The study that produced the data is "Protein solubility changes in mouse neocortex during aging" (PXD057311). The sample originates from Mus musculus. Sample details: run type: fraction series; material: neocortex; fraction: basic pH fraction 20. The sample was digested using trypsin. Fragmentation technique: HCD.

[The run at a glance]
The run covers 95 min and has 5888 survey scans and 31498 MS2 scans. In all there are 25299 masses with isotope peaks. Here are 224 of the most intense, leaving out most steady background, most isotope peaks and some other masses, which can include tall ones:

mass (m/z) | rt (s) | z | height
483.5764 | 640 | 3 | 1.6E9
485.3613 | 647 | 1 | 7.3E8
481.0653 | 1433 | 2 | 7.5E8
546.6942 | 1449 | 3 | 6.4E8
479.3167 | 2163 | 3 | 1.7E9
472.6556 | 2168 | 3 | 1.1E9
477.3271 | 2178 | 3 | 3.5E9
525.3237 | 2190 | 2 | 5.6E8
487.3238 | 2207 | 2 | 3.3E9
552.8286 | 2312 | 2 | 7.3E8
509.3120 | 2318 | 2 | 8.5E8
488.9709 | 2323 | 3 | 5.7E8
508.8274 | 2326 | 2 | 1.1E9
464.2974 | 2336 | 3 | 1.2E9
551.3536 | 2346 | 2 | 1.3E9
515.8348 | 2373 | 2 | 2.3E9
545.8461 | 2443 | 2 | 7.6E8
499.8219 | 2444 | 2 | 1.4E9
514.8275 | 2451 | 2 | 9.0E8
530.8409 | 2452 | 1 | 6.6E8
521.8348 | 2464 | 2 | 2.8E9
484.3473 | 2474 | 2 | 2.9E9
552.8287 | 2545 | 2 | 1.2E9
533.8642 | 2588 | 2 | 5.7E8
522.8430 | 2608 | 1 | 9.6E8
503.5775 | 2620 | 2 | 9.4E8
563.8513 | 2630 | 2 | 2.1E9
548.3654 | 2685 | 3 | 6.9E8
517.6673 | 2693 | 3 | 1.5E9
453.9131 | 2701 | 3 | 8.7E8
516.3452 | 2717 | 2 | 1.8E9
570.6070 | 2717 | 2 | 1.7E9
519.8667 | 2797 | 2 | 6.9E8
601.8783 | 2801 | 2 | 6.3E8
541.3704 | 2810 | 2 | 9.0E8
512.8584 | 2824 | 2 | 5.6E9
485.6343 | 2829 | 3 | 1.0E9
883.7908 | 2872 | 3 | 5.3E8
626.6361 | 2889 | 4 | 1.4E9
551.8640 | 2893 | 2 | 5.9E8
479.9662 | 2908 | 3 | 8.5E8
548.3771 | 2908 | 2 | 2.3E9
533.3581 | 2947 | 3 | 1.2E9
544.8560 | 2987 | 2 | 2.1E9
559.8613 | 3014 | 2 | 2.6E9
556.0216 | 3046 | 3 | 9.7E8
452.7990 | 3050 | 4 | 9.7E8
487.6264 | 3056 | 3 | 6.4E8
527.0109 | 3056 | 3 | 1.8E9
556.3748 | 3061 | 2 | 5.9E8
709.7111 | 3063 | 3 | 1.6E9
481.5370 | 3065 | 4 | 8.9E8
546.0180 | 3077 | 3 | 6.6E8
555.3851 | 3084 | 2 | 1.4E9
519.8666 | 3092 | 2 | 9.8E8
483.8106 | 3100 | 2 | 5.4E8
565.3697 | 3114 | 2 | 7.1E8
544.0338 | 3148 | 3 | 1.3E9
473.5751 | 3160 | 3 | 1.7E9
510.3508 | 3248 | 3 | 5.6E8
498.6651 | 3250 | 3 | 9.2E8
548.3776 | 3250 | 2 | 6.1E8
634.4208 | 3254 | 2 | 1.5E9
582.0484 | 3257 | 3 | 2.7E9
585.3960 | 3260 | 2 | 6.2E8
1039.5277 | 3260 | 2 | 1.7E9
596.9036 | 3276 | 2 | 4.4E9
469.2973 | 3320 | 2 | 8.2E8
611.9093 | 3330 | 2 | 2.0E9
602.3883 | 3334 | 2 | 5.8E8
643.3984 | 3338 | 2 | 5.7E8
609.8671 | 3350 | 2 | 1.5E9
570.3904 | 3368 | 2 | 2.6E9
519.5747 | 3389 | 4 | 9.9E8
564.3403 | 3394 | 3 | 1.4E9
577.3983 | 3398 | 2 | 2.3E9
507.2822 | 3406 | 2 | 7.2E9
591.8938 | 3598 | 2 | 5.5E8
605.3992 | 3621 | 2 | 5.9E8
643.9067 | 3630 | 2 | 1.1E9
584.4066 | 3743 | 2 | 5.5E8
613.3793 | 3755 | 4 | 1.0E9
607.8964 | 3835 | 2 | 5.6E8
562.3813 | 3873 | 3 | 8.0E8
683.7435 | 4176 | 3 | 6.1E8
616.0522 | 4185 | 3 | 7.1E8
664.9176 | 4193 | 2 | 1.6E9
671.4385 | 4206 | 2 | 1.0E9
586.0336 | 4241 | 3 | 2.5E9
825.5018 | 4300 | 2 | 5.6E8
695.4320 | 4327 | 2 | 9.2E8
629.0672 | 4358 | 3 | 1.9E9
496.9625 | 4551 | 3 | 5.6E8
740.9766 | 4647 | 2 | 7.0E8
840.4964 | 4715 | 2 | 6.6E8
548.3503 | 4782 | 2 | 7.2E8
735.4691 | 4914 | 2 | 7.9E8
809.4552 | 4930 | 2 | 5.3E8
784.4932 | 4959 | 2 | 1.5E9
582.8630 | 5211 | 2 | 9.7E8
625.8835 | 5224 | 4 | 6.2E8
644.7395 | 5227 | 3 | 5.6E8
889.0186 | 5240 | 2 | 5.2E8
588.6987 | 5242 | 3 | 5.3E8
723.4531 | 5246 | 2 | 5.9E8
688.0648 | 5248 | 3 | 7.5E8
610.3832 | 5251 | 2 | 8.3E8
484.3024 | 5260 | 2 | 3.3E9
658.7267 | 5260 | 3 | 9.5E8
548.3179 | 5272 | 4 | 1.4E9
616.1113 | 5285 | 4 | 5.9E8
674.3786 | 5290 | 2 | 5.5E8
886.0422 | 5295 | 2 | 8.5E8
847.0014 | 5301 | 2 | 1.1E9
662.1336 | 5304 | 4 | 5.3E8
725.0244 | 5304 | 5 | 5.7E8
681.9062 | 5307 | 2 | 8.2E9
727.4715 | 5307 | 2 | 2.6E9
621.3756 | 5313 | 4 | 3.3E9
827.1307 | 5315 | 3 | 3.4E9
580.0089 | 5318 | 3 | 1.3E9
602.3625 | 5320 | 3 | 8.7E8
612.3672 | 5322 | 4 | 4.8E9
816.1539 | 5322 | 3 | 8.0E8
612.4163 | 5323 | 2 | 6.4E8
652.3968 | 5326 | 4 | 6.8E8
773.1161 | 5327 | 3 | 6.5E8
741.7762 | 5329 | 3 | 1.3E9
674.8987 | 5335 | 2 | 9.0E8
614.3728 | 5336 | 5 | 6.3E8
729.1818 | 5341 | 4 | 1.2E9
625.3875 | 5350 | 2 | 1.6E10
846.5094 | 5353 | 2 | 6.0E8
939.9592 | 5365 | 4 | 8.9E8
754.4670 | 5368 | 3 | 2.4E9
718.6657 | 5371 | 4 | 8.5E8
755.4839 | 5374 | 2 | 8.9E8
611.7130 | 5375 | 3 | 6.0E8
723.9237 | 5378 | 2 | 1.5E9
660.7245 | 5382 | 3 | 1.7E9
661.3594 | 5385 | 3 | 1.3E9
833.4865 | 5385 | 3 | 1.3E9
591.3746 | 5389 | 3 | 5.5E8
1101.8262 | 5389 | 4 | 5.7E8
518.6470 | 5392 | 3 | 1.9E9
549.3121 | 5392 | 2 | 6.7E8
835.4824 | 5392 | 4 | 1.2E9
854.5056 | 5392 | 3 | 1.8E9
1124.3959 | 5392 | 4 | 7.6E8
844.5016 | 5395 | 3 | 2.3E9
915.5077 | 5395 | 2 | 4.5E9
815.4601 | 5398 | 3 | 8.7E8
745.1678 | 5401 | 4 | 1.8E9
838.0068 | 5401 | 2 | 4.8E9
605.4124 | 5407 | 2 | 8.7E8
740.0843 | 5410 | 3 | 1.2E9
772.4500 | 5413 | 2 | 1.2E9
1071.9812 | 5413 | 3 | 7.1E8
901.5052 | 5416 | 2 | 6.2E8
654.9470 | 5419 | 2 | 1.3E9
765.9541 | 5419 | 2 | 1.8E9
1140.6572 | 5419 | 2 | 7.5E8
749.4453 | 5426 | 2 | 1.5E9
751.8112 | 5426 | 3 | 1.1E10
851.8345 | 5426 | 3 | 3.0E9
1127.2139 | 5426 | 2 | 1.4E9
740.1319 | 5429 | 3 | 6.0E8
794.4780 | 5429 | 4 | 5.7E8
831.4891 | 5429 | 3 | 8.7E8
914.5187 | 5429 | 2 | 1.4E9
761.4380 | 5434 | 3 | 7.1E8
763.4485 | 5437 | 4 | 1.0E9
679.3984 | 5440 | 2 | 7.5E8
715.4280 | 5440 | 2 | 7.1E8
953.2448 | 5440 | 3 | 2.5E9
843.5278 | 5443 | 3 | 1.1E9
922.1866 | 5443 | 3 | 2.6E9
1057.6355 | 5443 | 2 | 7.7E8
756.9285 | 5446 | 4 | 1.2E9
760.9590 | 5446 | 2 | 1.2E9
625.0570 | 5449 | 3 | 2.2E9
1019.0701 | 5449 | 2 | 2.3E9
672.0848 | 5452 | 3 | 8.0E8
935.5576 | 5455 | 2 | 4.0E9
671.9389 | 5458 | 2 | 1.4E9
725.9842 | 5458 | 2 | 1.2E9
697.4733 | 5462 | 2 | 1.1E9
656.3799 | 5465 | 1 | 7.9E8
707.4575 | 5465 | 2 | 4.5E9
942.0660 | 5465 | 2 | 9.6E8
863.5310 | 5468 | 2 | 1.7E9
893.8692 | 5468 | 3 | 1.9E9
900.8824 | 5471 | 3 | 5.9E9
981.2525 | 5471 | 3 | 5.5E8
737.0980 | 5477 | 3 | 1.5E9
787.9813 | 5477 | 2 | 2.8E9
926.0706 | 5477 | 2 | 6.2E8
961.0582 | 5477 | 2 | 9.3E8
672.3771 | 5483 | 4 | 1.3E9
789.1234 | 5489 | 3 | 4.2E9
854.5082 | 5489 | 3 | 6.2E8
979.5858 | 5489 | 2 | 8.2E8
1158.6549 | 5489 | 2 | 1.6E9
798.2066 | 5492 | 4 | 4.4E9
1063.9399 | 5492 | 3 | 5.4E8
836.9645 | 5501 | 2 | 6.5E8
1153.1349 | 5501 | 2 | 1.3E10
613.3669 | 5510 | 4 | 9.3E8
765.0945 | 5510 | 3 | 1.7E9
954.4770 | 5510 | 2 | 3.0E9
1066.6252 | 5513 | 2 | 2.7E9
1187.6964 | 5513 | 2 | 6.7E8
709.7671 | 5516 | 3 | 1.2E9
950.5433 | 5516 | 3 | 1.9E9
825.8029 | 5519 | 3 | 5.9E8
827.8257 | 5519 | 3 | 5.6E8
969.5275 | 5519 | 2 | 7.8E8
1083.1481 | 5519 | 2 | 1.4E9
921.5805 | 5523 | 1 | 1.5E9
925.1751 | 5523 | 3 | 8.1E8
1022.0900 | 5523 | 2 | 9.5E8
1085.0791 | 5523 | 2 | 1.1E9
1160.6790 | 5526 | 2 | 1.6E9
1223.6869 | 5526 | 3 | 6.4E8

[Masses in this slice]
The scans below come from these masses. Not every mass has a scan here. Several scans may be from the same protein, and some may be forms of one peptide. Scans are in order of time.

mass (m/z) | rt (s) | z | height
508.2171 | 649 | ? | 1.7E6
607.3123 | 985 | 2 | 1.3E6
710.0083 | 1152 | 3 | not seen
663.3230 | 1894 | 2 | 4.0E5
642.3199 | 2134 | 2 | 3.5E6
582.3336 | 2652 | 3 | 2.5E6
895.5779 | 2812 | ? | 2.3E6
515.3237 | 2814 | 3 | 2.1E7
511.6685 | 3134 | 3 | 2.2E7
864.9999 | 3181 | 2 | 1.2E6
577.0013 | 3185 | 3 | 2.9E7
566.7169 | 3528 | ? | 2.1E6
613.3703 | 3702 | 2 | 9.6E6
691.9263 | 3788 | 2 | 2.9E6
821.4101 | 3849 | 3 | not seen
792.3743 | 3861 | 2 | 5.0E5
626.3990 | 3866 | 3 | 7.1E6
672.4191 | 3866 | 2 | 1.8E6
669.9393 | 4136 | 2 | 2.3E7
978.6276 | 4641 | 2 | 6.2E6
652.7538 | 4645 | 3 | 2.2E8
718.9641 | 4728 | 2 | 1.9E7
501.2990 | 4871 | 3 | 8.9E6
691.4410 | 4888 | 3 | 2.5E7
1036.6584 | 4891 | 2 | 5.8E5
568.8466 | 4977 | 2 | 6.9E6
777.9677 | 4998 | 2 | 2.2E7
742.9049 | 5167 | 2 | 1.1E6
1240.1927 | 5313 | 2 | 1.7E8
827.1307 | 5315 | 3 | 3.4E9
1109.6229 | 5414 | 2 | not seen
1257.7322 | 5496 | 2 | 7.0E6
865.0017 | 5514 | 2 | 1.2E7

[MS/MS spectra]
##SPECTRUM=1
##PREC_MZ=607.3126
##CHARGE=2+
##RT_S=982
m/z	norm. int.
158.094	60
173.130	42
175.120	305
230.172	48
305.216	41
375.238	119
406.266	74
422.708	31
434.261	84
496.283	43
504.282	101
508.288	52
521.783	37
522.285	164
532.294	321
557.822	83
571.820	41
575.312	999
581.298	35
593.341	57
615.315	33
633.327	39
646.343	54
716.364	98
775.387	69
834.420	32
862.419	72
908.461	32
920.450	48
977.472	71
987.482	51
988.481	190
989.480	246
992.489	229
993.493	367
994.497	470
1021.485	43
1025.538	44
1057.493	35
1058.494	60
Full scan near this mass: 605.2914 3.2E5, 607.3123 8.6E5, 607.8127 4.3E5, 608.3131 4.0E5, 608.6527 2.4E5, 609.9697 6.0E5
Ion assignments: 158.094 y1-NH3, 175.120 y1, 305.216 whole tag, 375.238 y3, 406.266 a1, 434.261 b1, 504.282 y4, 575.312 p-CH4SO++, 581.298 b2, 615.315 y5-H2O, 633.327 y5, 646.343 b3-CH4SO, 716.364 y6-CH4SO, 775.387 b4-CH4SO, 862.419 b5-CH4SO, 1021.485 b6-H2O
Sequences that fit:
#1 [+304.2071]-EM[+15.9949]EESIR, 99%
From: Glucosidase 2 subunit beta (Prkcsh, O08795)

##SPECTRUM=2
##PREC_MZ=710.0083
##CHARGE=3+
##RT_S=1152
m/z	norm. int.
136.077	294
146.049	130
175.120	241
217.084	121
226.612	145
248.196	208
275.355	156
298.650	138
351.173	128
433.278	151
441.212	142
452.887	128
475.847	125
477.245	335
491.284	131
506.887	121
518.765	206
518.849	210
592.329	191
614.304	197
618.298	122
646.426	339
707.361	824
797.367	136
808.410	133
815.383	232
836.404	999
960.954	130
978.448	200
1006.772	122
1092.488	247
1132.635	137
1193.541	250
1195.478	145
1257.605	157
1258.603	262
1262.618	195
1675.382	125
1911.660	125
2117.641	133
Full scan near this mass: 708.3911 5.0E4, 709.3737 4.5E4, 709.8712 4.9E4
Ion assignments: 136.077 imm. Y, 175.120 y1, 217.084 int. TD, 298.650 y5-H2O++, 351.173 y6++, 477.245 y4, 491.284 b2, 592.329 b3, 614.304 y5, 707.361 b4, 797.367 y7-H2O, 808.410 a5, 815.383 y7, 836.404 b5, 978.448 y8, 1092.488 y9, 1193.541 y10
Sequences that fit:
#1 [+304.2071]-GETDEVTNYNSHSSQR, 99%
From: Dixin (Dixdc1, Q80Y83)

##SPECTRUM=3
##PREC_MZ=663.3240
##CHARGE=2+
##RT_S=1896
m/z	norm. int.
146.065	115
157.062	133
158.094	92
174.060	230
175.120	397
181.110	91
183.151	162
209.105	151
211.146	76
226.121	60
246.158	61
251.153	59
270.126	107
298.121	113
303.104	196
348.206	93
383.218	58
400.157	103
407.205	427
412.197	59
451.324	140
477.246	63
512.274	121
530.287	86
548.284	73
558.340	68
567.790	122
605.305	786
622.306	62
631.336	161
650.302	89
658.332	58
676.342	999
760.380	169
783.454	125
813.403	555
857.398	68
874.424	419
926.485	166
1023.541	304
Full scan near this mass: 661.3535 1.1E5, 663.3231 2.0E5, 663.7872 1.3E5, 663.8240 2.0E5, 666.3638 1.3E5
Ion assignments: 146.065 a1, 158.094 y1-NH3, 174.060 b1, 175.120 y1, 181.110 int. HA-CO, 183.151 int. PL-CO, 209.105 int. HA, 211.146 int. PL, 251.153 int. LH, 303.104 b2, 348.206 int. PLH, 400.157 b3, 407.205 y9++, 477.246 y5, 512.274 y11++, 548.284 y6, 567.790 y12-H2O++, 605.305 y7, 622.306 a5, 650.302 b5, 658.332 y8-H2O, 676.342 y8, 813.403 y9, 926.485 y10, 1023.541 y11
Sequences that fit:
#1 [+42.0106]-MEPLHAGAAGSSR, 99%
From: DNA polymerase iota (Poli, Q6R3M4)

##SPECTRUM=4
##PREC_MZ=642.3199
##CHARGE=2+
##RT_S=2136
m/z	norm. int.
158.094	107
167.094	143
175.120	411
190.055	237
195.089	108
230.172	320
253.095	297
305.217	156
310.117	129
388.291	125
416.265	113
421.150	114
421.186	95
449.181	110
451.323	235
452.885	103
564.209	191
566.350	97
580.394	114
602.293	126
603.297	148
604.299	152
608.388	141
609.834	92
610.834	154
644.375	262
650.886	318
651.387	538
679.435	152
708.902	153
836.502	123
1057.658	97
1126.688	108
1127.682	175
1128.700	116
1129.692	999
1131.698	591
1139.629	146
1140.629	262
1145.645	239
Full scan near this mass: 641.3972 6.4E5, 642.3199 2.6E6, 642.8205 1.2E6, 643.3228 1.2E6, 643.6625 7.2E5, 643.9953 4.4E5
Ion assignments: 190.055 b1, 305.217 whole tag, 451.323 y1, 566.350 y2, 836.502 y5
Sequences that fit:
#1 [+42.0106]-M[+15.9949]EEGGRDK[+304.2071], 60%
From: 26S proteasome non-ATPase regulatory subunit 2 (Psmd2, Q8VDM4), if the peptide is right

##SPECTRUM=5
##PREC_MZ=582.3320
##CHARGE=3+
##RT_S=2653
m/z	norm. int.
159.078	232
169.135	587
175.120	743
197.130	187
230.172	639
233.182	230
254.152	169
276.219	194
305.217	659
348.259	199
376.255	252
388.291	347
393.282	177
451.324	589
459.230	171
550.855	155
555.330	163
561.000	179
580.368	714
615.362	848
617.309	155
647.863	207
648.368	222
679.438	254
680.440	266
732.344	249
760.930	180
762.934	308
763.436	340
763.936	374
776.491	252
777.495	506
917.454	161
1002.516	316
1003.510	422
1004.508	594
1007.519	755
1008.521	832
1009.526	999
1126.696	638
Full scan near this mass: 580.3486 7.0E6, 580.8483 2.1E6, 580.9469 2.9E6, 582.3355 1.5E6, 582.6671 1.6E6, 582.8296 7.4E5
Ion assignments: 175.120 y1, 305.217 whole tag, 615.362 y5
Sequences that fit:
#1 [+304.2071]-MM[+15.9949]K[+304.2071]DNNLVR, 50%
#2 [+304.2071]-M[+15.9949]MK[+304.2071]DNNLVR, 40%
From: Plasma membrane calcium-transporting ATPase 2 (Atp2b2, Q9R0K7) (or a close relative)

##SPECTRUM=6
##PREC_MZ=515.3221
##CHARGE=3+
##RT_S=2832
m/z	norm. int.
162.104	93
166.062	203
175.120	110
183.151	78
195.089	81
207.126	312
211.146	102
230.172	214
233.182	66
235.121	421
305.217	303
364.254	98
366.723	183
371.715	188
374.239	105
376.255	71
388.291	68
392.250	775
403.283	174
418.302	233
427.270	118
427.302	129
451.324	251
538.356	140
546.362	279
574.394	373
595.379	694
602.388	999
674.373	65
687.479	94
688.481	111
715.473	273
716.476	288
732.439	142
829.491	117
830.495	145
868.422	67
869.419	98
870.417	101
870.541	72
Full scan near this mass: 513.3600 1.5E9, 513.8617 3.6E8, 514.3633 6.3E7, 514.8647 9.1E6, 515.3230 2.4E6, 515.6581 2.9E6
Ion assignments: 183.151 int. PL-CO, 195.089 int. HG, 207.126 int. PH-CO, 211.146 int. PL, 235.121 int. PH, 305.217 whole tag, 364.254 a1, 366.723 y4++, 392.250 b1, 451.324 y1, 538.356 y2, 574.394 a3, 595.379 y3, 602.388 b3, 687.479 a4, 715.473 b4, 732.439 y4, 829.491 y5
Sequences that fit:
#1 [+304.2071]-SPLIPHGSK[+304.2071], 99%
From: 1,4-alpha-glucan-branching enzyme (Gbe1, Q9D6Y9)

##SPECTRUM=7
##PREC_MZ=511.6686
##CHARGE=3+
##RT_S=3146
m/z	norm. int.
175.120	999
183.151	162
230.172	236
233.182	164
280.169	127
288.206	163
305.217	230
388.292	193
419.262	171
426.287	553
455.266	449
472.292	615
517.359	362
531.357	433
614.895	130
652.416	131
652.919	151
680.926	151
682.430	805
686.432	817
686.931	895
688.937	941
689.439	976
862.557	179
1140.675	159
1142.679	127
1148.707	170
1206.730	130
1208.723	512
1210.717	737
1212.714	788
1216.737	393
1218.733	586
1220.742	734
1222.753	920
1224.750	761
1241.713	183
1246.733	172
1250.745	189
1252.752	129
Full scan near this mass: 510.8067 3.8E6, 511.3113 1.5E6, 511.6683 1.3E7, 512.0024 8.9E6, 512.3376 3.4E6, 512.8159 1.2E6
Ion assignments: 175.120 y1, 288.206 y2, 305.217 whole tag, 419.262 b1, 426.287 b2++, 455.266 y4-NH3, 472.292 y4, 531.357 b4++, 682.430 y6
Sequences that fit:
#1 [+304.2071]-NK[+304.2071]PIPSLR, 98%
From: La-related protein 7 (Larp7, Q05CL8)

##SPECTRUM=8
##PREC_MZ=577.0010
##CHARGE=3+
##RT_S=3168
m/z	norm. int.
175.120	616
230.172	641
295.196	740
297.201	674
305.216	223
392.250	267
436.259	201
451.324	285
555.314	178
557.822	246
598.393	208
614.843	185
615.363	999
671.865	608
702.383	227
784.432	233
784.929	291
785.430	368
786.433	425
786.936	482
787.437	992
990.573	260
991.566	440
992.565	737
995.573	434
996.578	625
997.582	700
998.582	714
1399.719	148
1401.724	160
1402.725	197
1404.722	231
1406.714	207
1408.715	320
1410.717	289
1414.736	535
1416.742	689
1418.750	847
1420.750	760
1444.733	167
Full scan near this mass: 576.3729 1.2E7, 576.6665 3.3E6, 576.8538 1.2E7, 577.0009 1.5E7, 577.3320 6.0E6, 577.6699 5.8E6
Ion assignments: 175.120 y1, 305.216 whole tag, 436.259 b1, 557.822 b4++, 614.843 b5++, 615.363 y5, 671.865 b6++
Sequences that fit:
#1 [+304.2071]-MMK[+304.2071]DNNLVR, 99%
From: Plasma membrane calcium-transporting ATPase 2 (Atp2b2, Q9R0K7) (or a close relative)

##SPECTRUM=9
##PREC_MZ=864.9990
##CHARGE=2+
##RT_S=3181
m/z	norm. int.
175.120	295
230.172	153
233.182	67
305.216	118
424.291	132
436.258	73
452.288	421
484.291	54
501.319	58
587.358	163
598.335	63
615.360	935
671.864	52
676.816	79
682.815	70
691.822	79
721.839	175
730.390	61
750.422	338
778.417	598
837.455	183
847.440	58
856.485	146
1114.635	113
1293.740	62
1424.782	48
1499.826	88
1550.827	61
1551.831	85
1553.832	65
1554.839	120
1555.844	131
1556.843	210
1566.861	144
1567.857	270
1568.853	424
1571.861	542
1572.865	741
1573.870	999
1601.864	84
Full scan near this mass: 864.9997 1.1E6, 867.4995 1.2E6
The same neutral mass as scan 8, in a different charge state and at about the same time. The peaks in common include that scan's b1, b6++, y1 and y5.
Ion assignments: 175.120 y1, 305.216 whole tag, 436.258 b1, 484.291 y4-NH3, 501.319 y4, 598.335 y5-NH3, 615.360 y5, 671.864 b6++, 730.390 y6, 856.485 p-NH3++, 1114.635 b4, 1293.740 y8
Sequences that fit:
#1 [+304.2071]-MMK[+304.2071]DNNLVR, 99%
From: Plasma membrane calcium-transporting ATPase 2 (Atp2b2, Q9R0K7) (or a close relative)

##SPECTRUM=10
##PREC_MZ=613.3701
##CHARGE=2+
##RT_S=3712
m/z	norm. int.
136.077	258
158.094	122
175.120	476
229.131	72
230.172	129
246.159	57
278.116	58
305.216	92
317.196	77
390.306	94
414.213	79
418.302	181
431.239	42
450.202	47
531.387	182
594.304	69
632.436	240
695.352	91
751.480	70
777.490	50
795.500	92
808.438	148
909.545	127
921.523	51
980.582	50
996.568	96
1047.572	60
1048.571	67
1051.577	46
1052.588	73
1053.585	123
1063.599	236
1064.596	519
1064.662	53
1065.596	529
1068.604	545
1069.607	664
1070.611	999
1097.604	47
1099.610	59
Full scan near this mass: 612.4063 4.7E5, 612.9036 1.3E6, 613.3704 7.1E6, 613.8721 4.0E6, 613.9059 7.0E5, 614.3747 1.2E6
Ion assignments: 136.077 imm. Y, 158.094 y1-NH3, 175.120 y1, 229.131 y2-NH3, 246.159 y2, 305.216 whole tag, 317.196 y3, 390.306 a1, 414.213 y4-NH3, 418.302 b1, 431.239 y4, 450.202 int. TYNA, 531.387 b2, 594.304 y5, 632.436 b3, 695.352 y6, 777.490 b4-H2O, 795.500 b4, 808.438 y7, 909.545 b5, 980.582 b6
Sequences that fit:
#1 [+304.2071]-LLTYNAAR, 99%
From: Short/branched chain specific acyl-CoA dehydrogenase, mitochondrial (Acadsb, Q9DBL1)

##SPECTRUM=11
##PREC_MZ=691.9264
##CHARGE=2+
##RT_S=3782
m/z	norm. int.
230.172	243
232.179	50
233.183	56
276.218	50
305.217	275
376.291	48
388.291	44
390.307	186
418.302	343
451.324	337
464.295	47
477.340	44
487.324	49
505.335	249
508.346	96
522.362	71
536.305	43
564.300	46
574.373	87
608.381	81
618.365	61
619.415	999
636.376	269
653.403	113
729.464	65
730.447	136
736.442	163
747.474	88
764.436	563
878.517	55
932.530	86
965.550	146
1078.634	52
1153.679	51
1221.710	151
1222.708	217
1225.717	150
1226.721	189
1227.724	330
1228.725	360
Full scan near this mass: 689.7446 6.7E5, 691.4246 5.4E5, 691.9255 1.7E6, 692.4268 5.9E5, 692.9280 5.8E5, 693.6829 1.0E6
Ion assignments: 305.217 whole tag, 390.307 a1, 418.302 b1, 451.324 y1, 477.340 a2, 487.324 b2-H2O, 505.335 b2, 522.362 y2, 608.381 a3, 618.365 b3-H2O, 619.415 y3, 636.376 b3, 729.464 y4-H2O, 730.447 y4-NH3, 736.442 a4, 747.474 y4, 764.436 b4, 878.517 y5, 932.530 b6, 965.550 y6
Sequences that fit:
#1 [+304.2071]-LSMQPAK[+304.2071], 99%
From: Nuclear receptor coactivator 1 (Ncoa1, P70365)

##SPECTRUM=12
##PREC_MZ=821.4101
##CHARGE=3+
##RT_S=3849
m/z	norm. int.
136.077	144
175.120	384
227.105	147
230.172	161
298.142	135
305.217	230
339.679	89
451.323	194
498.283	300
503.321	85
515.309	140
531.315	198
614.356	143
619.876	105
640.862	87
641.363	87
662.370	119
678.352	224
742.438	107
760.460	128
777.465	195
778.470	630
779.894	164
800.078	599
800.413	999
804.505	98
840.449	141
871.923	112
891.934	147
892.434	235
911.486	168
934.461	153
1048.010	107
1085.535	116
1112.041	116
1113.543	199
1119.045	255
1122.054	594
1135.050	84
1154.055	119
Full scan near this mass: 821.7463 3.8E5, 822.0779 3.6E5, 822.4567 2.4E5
Ion assignments: 175.120 y1, 305.217 whole tag, 498.283 y4-NH3, 503.321 a2, 515.309 y4, 531.315 b2, 614.356 b3-CH4SO, 678.352 b3, 742.438 y6, 779.894 y13++, 800.078 p-CH4SO+++, 800.413 p-CH4SO+++ M+1, 840.449 b5-CH4SO, 911.486 b6-CH4SO
Sequences that fit:
#1 [+304.2071]-PEM[+15.9949]PEAMEQEEVNIPSRR, 90%
From: Isoform 2 of Methionine adenosyltransferase 2 subunit beta (Mat2b, Q99LB6-2)

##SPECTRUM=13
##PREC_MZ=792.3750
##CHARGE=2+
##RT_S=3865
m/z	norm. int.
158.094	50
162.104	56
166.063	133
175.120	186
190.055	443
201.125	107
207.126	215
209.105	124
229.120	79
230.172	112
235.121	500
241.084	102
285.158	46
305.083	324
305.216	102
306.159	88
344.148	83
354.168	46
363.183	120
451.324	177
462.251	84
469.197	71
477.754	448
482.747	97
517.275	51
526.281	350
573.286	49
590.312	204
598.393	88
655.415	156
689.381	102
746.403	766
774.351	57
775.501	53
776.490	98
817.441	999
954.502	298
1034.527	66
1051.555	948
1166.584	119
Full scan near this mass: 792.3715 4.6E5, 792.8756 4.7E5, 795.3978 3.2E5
Ion assignments: 158.094 y1-NH3, 175.120 y1, 190.055 b1, 201.125 int. DL-CO, 207.126 int. PH-CO, 209.105 int. HA, 229.120 int. DL, 235.121 int. PH, 241.084 b2-CH4SO, 285.158 int. GVQ, 305.083 b2, 306.159 y2, 344.148 int. DLD, 354.168 b3-CH4SO, 363.183 y3, 462.251 y4, 469.197 b4-CH4SO, 477.754 y9++, 526.281 y10++, 573.286 y5-NH3, 590.312 y5, 689.381 y6, 746.403 y7, 774.351 b7-CH4SO, 817.441 y8, 954.502 y9, 1034.527 y10-NH3, 1051.555 y10, 1166.584 y11
Sequences that fit:
#1 [+42.0106]-M[+15.9949]DLDPHAGVQVGMR, 99%
From: E3 ubiquitin-protein ligase MIB2 (Mib2, Q8R516)

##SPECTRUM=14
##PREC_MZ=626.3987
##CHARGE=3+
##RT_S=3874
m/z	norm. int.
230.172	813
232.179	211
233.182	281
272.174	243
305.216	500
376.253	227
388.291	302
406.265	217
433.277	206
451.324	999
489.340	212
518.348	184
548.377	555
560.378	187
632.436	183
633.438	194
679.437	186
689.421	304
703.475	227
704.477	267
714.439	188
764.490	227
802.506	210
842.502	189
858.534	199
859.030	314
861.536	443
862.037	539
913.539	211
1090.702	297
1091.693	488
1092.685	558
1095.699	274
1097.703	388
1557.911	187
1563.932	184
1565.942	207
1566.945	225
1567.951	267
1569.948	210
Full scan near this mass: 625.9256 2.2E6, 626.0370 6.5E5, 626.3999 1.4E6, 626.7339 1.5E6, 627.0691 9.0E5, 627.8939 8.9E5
Ion assignments: 305.216 whole tag, 433.277 b1, 451.324 y1, 518.348 b4++, 679.437 y3, 842.502 y4, 913.539 y5
Sequences that fit:
#1 [+304.2071]-QK[+304.2071]VAYLDK[+304.2071], 99%
From: GRIP1-associated protein 1 (Gripap1, Q8VD04)

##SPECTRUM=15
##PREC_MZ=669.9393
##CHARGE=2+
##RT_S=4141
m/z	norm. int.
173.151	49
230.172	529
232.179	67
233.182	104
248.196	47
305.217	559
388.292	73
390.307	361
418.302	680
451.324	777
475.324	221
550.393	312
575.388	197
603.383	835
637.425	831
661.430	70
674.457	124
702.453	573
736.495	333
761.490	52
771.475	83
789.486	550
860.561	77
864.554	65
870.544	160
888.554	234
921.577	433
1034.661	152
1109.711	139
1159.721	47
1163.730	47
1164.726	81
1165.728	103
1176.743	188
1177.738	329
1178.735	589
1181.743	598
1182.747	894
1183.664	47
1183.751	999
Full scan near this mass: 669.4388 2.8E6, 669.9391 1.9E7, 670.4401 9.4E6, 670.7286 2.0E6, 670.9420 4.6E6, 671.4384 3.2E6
Ion assignments: 305.217 whole tag, 390.307 a1, 418.302 b1, 451.324 y1, 475.324 b2, 550.393 y2, 575.388 a3, 603.383 b3, 637.425 y3, 661.430 p-NH3++, 674.457 a4, 702.453 b4, 736.495 y4, 761.490 a5, 771.475 b5-H2O, 789.486 b5, 860.561 a6, 864.554 y5, 870.544 b6-H2O, 888.554 b6, 921.577 y6
Sequences that fit:
#1 [+304.2071]-LGQVSVK[+304.2071], 65%
#2 [+304.2071]-IGQVSVK[+304.2071], 35%
From: Triacylglycerol hydrolase DDHD2 (Ddhd2, Q80Y98) (or a close relative)

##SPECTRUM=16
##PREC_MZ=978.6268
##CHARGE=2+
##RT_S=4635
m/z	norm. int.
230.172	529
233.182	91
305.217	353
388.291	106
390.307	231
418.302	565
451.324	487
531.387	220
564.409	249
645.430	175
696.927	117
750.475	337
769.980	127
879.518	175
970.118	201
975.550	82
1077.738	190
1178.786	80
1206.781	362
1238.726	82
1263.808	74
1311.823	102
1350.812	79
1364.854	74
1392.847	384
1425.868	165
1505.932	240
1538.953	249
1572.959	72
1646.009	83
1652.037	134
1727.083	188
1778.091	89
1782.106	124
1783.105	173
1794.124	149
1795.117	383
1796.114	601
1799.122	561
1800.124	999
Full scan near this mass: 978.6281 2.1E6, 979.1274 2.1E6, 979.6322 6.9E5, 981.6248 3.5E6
Ion assignments: 305.217 whole tag, 390.307 a1, 418.302 b1, 451.324 y1, 531.387 b2, 564.409 y2, 645.430 b3, 696.927 b7++, 750.475 y4, 769.980 y8++, 879.518 y5, 970.118 p-NH3++, 1077.738 b4, 1178.786 a5, 1206.781 b5, 1263.808 b6, 1311.823 y6, 1364.854 a7, 1392.847 b7, 1425.868 y7, 1505.932 b8, 1538.953 y8
Sequences that fit:
#1 [+304.2071]-ILNK[+304.2071]EGEIK[+304.2071], 99%
From: Plasma membrane calcium-transporting ATPase 4 (Atp2b4, Q6Q477)

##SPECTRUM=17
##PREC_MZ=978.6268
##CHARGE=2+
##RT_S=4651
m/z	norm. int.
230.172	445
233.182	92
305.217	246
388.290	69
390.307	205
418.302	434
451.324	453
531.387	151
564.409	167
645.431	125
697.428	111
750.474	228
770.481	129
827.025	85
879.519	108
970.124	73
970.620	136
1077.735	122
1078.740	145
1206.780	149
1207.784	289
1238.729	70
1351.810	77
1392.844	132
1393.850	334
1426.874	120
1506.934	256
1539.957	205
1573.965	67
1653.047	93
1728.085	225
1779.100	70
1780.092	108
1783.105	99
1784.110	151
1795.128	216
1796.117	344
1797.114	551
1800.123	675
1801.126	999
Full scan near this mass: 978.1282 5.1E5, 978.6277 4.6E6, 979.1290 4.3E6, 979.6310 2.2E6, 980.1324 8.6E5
The same precursor as scan 16 and at about the same time. Recurring here: that scan's b3, b4, b5, b7, y1, y2, y4 and y5.
Ion assignments: 305.217 whole tag, 390.307 a1, 418.302 b1, 451.324 y1, 531.387 b2, 564.409 y2, 645.431 b3, 750.474 y4, 879.519 y5, 1077.735 b4, 1078.740 b4 M+1, 1206.780 b5, 1392.844 b7
Sequences that fit:
#1 [+304.2071]-ILNK[+304.2071]EGEIK[+304.2071], 99%
From: Plasma membrane calcium-transporting ATPase 4 (Atp2b4, Q6Q477)

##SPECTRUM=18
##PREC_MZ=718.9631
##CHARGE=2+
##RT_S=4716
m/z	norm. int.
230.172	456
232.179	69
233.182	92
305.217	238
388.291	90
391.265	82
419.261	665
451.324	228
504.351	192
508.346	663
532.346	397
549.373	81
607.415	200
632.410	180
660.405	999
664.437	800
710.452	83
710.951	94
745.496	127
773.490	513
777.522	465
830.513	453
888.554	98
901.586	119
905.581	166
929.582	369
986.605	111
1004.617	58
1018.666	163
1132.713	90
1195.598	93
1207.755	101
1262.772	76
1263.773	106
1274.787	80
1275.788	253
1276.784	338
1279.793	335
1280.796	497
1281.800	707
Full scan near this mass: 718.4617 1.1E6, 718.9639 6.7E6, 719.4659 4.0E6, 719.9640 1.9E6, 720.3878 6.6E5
Ion assignments: 305.217 whole tag, 391.265 a1, 419.261 b1, 451.324 y1, 504.351 a2, 508.346 y2, 532.346 b2, 607.415 y3, 632.410 a3, 660.405 b3, 664.437 y4, 710.452 p-NH3++, 710.951 p-NH3++ M+1, 745.496 a4, 773.490 b4, 777.522 y5, 830.513 b5, 888.554 y6-NH3, 901.586 a6, 905.581 y6, 929.582 b6, 986.605 b7, 1018.666 y7
Sequences that fit:
#1 [+304.2071]-NLQLGVGK[+304.2071], 99%
From: Multiple C2 and transmembrane domain-containing protein 1 (Mctp1, E9PV86)

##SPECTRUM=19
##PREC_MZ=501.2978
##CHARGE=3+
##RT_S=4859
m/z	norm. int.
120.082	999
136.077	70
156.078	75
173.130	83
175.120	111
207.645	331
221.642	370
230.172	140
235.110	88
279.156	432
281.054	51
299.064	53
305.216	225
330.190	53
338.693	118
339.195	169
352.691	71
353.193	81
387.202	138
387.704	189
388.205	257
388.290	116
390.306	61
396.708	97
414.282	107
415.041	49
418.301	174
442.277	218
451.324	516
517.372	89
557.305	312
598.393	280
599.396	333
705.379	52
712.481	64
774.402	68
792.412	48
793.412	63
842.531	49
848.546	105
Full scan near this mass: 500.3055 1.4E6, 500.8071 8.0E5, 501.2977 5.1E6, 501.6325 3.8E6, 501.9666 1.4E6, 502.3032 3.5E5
Ion assignments: 120.082 imm. F, 221.642 b1++, 235.110 int. FS, 279.156 b2++, 305.216 whole tag, 352.691 b3++, 387.202 b4-H2O++, 414.282 a1, 442.277 b1, 451.324 y1, 557.305 b2, 598.393 y2
Sequences that fit:
#1 [+304.2071]-HDFSLFK[+304.2071], 95%
From: Metal transporter CNNM1 (Cnnm1, Q0GA42)

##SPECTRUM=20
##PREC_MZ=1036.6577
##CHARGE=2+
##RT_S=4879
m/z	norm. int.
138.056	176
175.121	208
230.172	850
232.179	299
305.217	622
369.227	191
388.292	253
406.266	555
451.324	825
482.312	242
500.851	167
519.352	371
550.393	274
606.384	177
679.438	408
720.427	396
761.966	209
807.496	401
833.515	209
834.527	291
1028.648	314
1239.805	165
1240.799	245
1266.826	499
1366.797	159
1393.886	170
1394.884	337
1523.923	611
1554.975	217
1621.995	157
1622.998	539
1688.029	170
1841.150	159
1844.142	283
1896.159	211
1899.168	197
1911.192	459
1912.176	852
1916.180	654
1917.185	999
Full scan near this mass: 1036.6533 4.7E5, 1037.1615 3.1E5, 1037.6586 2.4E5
Ion assignments: 305.217 whole tag, 406.266 b1, 451.324 y1, 519.352 b2, 550.393 y2, 606.384 b3, 679.438 y3, 720.427 b4, 761.966 b8++, 807.496 y4, 833.515 b5, 1239.805 y5, 1240.799 y5 M+1, 1393.886 b7, 1621.995 b9
Sequences that fit:
#1 [+304.2071]-TISNLK[+304.2071]QEVK[+304.2071], 99%
From: GRIP1-associated protein 1 (Gripap1, Q8VD04)

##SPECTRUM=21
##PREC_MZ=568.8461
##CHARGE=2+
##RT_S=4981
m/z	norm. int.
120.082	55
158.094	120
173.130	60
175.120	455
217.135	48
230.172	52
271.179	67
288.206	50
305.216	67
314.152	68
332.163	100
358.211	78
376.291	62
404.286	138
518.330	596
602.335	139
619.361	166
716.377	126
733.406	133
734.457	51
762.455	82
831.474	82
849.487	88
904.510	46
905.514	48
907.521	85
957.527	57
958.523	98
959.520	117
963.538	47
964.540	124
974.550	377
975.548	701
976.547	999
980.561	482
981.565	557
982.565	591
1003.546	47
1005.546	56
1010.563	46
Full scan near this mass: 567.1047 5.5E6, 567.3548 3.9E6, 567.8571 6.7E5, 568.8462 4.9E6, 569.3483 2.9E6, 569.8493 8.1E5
Ion assignments: 120.082 imm. F, 158.094 y1-NH3, 175.120 y1, 271.179 y2-NH3, 288.206 y2, 305.216 whole tag, 314.152 int. PFS-H2O, 332.163 int. PFS, 358.211 y3-NH3, 376.291 a1, 404.286 b1, 518.330 b2, 602.335 y5-NH3, 619.361 y5, 716.377 y6-NH3, 733.406 y6, 734.457 a4, 762.455 b4, 831.474 b5-H2O, 849.487 b5
Sequences that fit:
#1 [+304.2071]-VNPFSLR, 99%
From: Dual specificity testis-specific protein kinase 1 (Tesk1, O70146)

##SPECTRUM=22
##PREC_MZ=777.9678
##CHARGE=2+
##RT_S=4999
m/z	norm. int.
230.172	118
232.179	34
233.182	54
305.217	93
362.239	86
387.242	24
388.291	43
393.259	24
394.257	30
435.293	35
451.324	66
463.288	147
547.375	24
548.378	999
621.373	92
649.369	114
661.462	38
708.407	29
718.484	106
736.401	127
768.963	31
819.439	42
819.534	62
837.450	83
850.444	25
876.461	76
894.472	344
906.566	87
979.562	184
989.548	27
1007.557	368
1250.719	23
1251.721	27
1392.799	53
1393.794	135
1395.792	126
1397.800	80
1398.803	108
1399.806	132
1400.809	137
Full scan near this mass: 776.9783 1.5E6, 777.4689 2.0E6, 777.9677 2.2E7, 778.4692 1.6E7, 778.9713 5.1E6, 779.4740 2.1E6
Ion assignments: 305.217 whole tag, 362.239 b1, 435.293 a2, 451.324 y1, 463.288 b2, 548.378 y2, 621.373 a3, 649.369 b3, 661.462 y3, 708.407 a4, 718.484 y4, 736.401 b4, 768.963 p-H2O++, 819.439 b5-H2O, 819.534 y5, 837.450 b5, 876.461 b6-H2O, 894.472 b6, 906.566 y6, 979.562 a7, 989.548 b7-H2O, 1007.557 b7
Sequences that fit:
#1 [+304.2071]-GTWSTGLPK[+304.2071], 99%
From: Polyglutamine-binding protein 1 (Pqbp1, Q91VJ5)

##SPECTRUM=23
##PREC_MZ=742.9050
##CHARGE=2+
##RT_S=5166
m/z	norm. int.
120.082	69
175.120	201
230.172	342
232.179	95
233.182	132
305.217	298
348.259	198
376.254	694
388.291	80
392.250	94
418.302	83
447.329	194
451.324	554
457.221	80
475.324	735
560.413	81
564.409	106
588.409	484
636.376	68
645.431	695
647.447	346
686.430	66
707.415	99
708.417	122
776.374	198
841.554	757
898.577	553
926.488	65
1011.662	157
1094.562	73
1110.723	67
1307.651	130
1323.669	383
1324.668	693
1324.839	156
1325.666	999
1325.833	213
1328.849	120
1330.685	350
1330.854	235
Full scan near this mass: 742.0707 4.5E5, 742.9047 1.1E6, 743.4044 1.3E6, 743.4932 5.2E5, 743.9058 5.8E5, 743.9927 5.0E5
Ion assignments: 175.120 y1, 305.217 whole tag, 392.250 b1, 636.376 b3, 707.415 b4
Sequences that fit:
#1 [+304.2071]-SLMAMSLQGSR, 90%
From: Syntaphilin (Snph, S4R180)

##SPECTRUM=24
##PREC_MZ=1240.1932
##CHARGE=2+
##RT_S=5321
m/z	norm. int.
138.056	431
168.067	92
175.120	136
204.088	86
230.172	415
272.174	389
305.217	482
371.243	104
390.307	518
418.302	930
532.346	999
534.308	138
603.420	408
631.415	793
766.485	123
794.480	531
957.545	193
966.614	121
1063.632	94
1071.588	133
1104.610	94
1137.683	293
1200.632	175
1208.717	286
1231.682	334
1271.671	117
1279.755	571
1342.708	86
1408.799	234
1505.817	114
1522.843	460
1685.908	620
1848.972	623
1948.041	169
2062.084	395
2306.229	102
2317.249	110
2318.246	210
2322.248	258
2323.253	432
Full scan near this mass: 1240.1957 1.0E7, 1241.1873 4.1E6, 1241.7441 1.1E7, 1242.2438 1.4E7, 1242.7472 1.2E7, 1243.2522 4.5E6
Ion assignments: 175.120 y1, 272.174 y2, 305.217 whole tag, 371.243 y3, 390.307 a1, 418.302 b1, 532.346 b2, 534.308 y4, 603.420 a3, 631.415 b3, 766.485 a4, 794.480 b4, 957.545 b5, 966.614 y5, 1063.632 y6-NH3, 1071.588 b6, 1104.610 b14++, 1137.683 y7, 1200.632 b7, 1208.717 y8, 1231.682 p-NH3++, 1271.671 b8, 1279.755 y9, 1342.708 b9, 1408.799 y10, 1505.817 y11-NH3, 1522.843 y11, 1685.908 y12, 1848.972 y13, 1948.041 y14, 2062.084 y15
Sequences that fit:
#1 [+304.2071]-INVYYNEAAGNK[+304.2071]YVPR, 99%
From: Tubulin beta-2A chain (Tubb2a, Q7TMM9)

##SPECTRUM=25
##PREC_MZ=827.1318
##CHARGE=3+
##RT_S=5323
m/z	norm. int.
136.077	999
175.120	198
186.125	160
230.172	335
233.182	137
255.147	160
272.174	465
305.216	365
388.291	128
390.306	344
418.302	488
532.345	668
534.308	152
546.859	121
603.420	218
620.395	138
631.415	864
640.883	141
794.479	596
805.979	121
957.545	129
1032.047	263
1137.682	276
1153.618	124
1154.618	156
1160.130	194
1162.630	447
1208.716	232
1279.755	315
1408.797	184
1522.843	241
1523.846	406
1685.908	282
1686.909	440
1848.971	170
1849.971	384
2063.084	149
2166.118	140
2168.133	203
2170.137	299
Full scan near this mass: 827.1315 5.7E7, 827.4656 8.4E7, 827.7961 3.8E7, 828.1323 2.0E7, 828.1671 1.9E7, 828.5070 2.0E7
The same neutral mass as scan 24, at another charge and at about the same time. Shared peaks include scan 24's y4, y7, y8, y9, y10, y11, y12 and y13.
Ion assignments: 136.077 imm. Y, 175.120 y1, 186.125 y3++, 255.147 y2-NH3, 272.174 y2, 305.216 whole tag, 390.306 a1, 418.302 b1, 532.345 b2, 534.308 y4, 603.420 a3, 631.415 b3, 794.479 b4, 957.545 b5, 1137.682 y7, 1208.716 y8, 1279.755 y9, 1408.797 y10, 1522.843 y11, 1523.846 y11 M+1, 1685.908 y12, 1686.909 y12 M+1, 1848.971 y13
Sequences that fit:
#1 [+304.2071]-INVYYNEAAGNK[+304.2071]YVPR, 99%
From: Tubulin beta-2A chain (Tubb2a, Q7TMM9)

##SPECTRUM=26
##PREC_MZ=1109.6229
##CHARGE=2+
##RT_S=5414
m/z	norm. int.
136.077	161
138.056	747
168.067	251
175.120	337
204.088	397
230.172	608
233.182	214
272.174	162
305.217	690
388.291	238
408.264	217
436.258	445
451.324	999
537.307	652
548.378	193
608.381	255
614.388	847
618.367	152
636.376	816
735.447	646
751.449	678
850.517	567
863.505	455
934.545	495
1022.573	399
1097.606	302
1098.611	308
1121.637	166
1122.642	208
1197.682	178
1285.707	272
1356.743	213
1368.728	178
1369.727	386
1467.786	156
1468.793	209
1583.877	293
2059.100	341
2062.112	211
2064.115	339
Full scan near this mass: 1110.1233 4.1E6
Ion assignments: 136.077 imm. Y, 305.217 whole tag, 408.264 a1, 436.258 b1, 451.324 y1, 537.307 b2, 608.381 a3, 614.388 y2, 618.367 b3-H2O, 636.376 b3, 735.447 b4, 751.449 y3, 850.517 y4, 863.505 b5, 934.545 b6, 1022.573 y6, 1097.606 b7, 1098.611 b7 M+1, 1121.637 y7, 1122.642 y7 M+1, 1368.728 b10, 1467.786 b11, 1468.793 b11 M+1
Sequences that fit:
#1 [+304.2071]-MTVVQAYVGDVHYK[+304.2071], 99%
From: Plasma membrane calcium-transporting ATPase 2 (Atp2b2, Q9R0K7)

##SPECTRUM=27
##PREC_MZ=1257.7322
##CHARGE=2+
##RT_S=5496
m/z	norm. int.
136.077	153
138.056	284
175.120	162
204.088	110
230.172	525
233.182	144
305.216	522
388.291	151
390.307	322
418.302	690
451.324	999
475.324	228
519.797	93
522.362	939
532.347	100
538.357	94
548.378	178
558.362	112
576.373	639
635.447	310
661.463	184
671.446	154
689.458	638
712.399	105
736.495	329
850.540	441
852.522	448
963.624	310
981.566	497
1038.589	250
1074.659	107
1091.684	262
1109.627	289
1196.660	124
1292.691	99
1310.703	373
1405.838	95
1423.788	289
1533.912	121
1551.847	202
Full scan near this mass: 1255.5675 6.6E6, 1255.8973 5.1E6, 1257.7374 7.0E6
Ion assignments: 136.077 imm. Y, 305.216 whole tag, 390.307 a1, 418.302 b1, 451.324 y1, 475.324 b2, 522.362 y2, 548.378 a3, 558.362 b3-H2O, 576.373 b3, 635.447 y3, 661.463 a4, 671.446 b4-H2O, 689.458 b4, 736.495 y4, 850.540 y5, 852.522 b5, 963.624 y6, 981.566 b6, 1038.589 b7, 1074.659 y7-NH3, 1091.684 y7, 1109.627 b8, 1196.660 b9, 1292.691 b10-H2O, 1310.703 b10, 1405.838 y10, 1423.788 b11, 1533.912 y12, 1551.847 b12
Sequences that fit:
#1 [+304.2071]-IGTIYEGASNIQLNTIAK[+304.2071], 99%
From: Short/branched chain specific acyl-CoA dehydrogenase, mitochondrial (Acadsb, Q9DBL1)

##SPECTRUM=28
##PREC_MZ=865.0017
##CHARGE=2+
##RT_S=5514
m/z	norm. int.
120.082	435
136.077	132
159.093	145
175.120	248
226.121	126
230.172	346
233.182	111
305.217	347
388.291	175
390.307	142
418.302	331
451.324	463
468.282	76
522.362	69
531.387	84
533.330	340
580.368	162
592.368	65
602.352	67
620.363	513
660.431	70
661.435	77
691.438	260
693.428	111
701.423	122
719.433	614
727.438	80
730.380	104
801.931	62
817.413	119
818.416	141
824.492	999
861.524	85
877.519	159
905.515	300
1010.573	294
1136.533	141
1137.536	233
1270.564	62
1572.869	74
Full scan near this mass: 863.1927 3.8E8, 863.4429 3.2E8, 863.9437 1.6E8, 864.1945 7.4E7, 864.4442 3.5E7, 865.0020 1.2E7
Ion assignments: 120.082 imm. F, 159.093 imm. W, 305.217 whole tag, 390.307 a1, 418.302 b1, 451.324 y1, 533.330 b2, 580.368 y2, 592.368 a3, 602.352 b3-H2O, 620.363 b3, 691.438 a4, 701.423 b4-H2O, 719.433 b4, 727.438 y3, 824.492 y4, 877.519 a5, 905.515 b5, 1010.573 y5
Sequences that fit:
#1 [+304.2071]-IDSVWPFEK[+304.2071], 99%
From: Synaptic vesicle membrane protein VAT-1 homolog (Vat1, Q62465)

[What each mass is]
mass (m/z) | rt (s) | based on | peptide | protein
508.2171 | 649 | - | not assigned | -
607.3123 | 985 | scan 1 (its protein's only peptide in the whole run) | [+304.2071]-EM[+15.9949]EESIR | Prkcsh (rests on one peptide)
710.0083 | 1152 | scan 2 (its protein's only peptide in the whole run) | [+304.2071]-GETDEVTNYNSHSSQR | Dixdc1 (rests on one peptide)
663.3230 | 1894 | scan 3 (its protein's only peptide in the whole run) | [+42.0106]-MEPLHAGAAGSSR | Poli (rests on one peptide)
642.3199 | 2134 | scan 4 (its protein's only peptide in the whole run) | [+42.0106]-M[+15.9949]EEGGRDK[+304.2071] (uncertain) | Psmd2, if the peptide is right (rests on one peptide)
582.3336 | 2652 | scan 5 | [+304.2071]-MM[+15.9949]K[+304.2071]DNNLVR (site uncertain) | Atp2b2 (or a close relative)
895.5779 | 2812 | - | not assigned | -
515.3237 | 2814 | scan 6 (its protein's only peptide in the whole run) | [+304.2071]-SPLIPHGSK[+304.2071] | Gbe1 (rests on one peptide)
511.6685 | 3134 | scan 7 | [+304.2071]-NK[+304.2071]PIPSLR | Larp7
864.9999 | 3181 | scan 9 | [+304.2071]-MMK[+304.2071]DNNLVR | Atp2b2 (or a close relative)
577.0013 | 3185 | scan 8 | [+304.2071]-MMK[+304.2071]DNNLVR | Atp2b2 (or a close relative)
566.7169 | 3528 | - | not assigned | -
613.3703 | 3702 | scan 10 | [+304.2071]-LLTYNAAR | Acadsb
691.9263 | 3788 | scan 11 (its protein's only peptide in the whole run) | [+304.2071]-LSMQPAK[+304.2071] | Ncoa1 (rests on one peptide)
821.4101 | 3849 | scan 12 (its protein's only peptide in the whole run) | [+304.2071]-PEM[+15.9949]PEAMEQEEVNIPSRR | Mat2b (rests on one peptide)
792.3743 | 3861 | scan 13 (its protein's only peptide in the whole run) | [+42.0106]-M[+15.9949]DLDPHAGVQVGMR | Mib2 (rests on one peptide)
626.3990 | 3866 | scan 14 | [+304.2071]-QK[+304.2071]VAYLDK[+304.2071] | Gripap1
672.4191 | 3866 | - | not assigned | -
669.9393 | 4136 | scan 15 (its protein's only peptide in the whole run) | [+304.2071]-LGQVSVK[+304.2071] (I or L uncertain) | Ddhd2 (or a close relative) (rests on one peptide)
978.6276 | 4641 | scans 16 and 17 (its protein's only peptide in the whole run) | [+304.2071]-ILNK[+304.2071]EGEIK[+304.2071] | Atp2b4 (rests on one peptide)
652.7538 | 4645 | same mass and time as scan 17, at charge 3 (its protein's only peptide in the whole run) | [+304.2071]-ILNK[+304.2071]EGEIK[+304.2071] | Atp2b4 (rests on one peptide)
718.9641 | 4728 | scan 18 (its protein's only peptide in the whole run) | [+304.2071]-NLQLGVGK[+304.2071] | Mctp1 (rests on one peptide)
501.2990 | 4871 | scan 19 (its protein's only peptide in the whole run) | [+304.2071]-HDFSLFK[+304.2071] | Cnnm1 (rests on one peptide)
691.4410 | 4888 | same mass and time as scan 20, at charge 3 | [+304.2071]-TISNLK[+304.2071]QEVK[+304.2071] | Gripap1
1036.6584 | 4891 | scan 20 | [+304.2071]-TISNLK[+304.2071]QEVK[+304.2071] | Gripap1
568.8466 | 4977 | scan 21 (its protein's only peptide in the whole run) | [+304.2071]-VNPFSLR | Tesk1 (rests on one peptide)
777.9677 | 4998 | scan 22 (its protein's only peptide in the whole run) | [+304.2071]-GTWSTGLPK[+304.2071] | Pqbp1 (rests on one peptide)
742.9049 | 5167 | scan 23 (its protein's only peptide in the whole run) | [+304.2071]-SLMAMSLQGSR | Snph (rests on one peptide)
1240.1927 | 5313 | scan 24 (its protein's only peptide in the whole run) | [+304.2071]-INVYYNEAAGNK[+304.2071]YVPR | Tubb2a (rests on one peptide)
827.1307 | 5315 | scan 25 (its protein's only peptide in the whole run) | [+304.2071]-INVYYNEAAGNK[+304.2071]YVPR | Tubb2a (rests on one peptide)
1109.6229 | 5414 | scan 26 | [+304.2071]-MTVVQAYVGDVHYK[+304.2071] | Atp2b2
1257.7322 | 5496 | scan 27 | [+304.2071]-IGTIYEGASNIQLNTIAK[+304.2071] | Acadsb
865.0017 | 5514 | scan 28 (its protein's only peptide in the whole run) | [+304.2071]-IDSVWPFEK[+304.2071] | Vat1 (rests on one peptide)

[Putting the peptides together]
- Scans 5, 8, 9 and 26: 2 peptides of Plasma membrane calcium-transporting ATPase 2 (Atp2b2, Q9R0K7). These scans cover residues 429-437 and 464-477 of its 1198 residues. 1 of the peptides could also come from a close relative.
- Scans 10 and 27: 2 peptides of Short/branched chain specific acyl-CoA dehydrogenase, mitochondrial (Acadsb, Q9DBL1). These scans cover residues 348-355 and 409-426 of its 432 residues.
- Scans 14 and 20: 2 peptides of GRIP1-associated protein 1 (Gripap1, Q8VD04). These scans cover residues 43-50 and 550-559 of its 806 residues.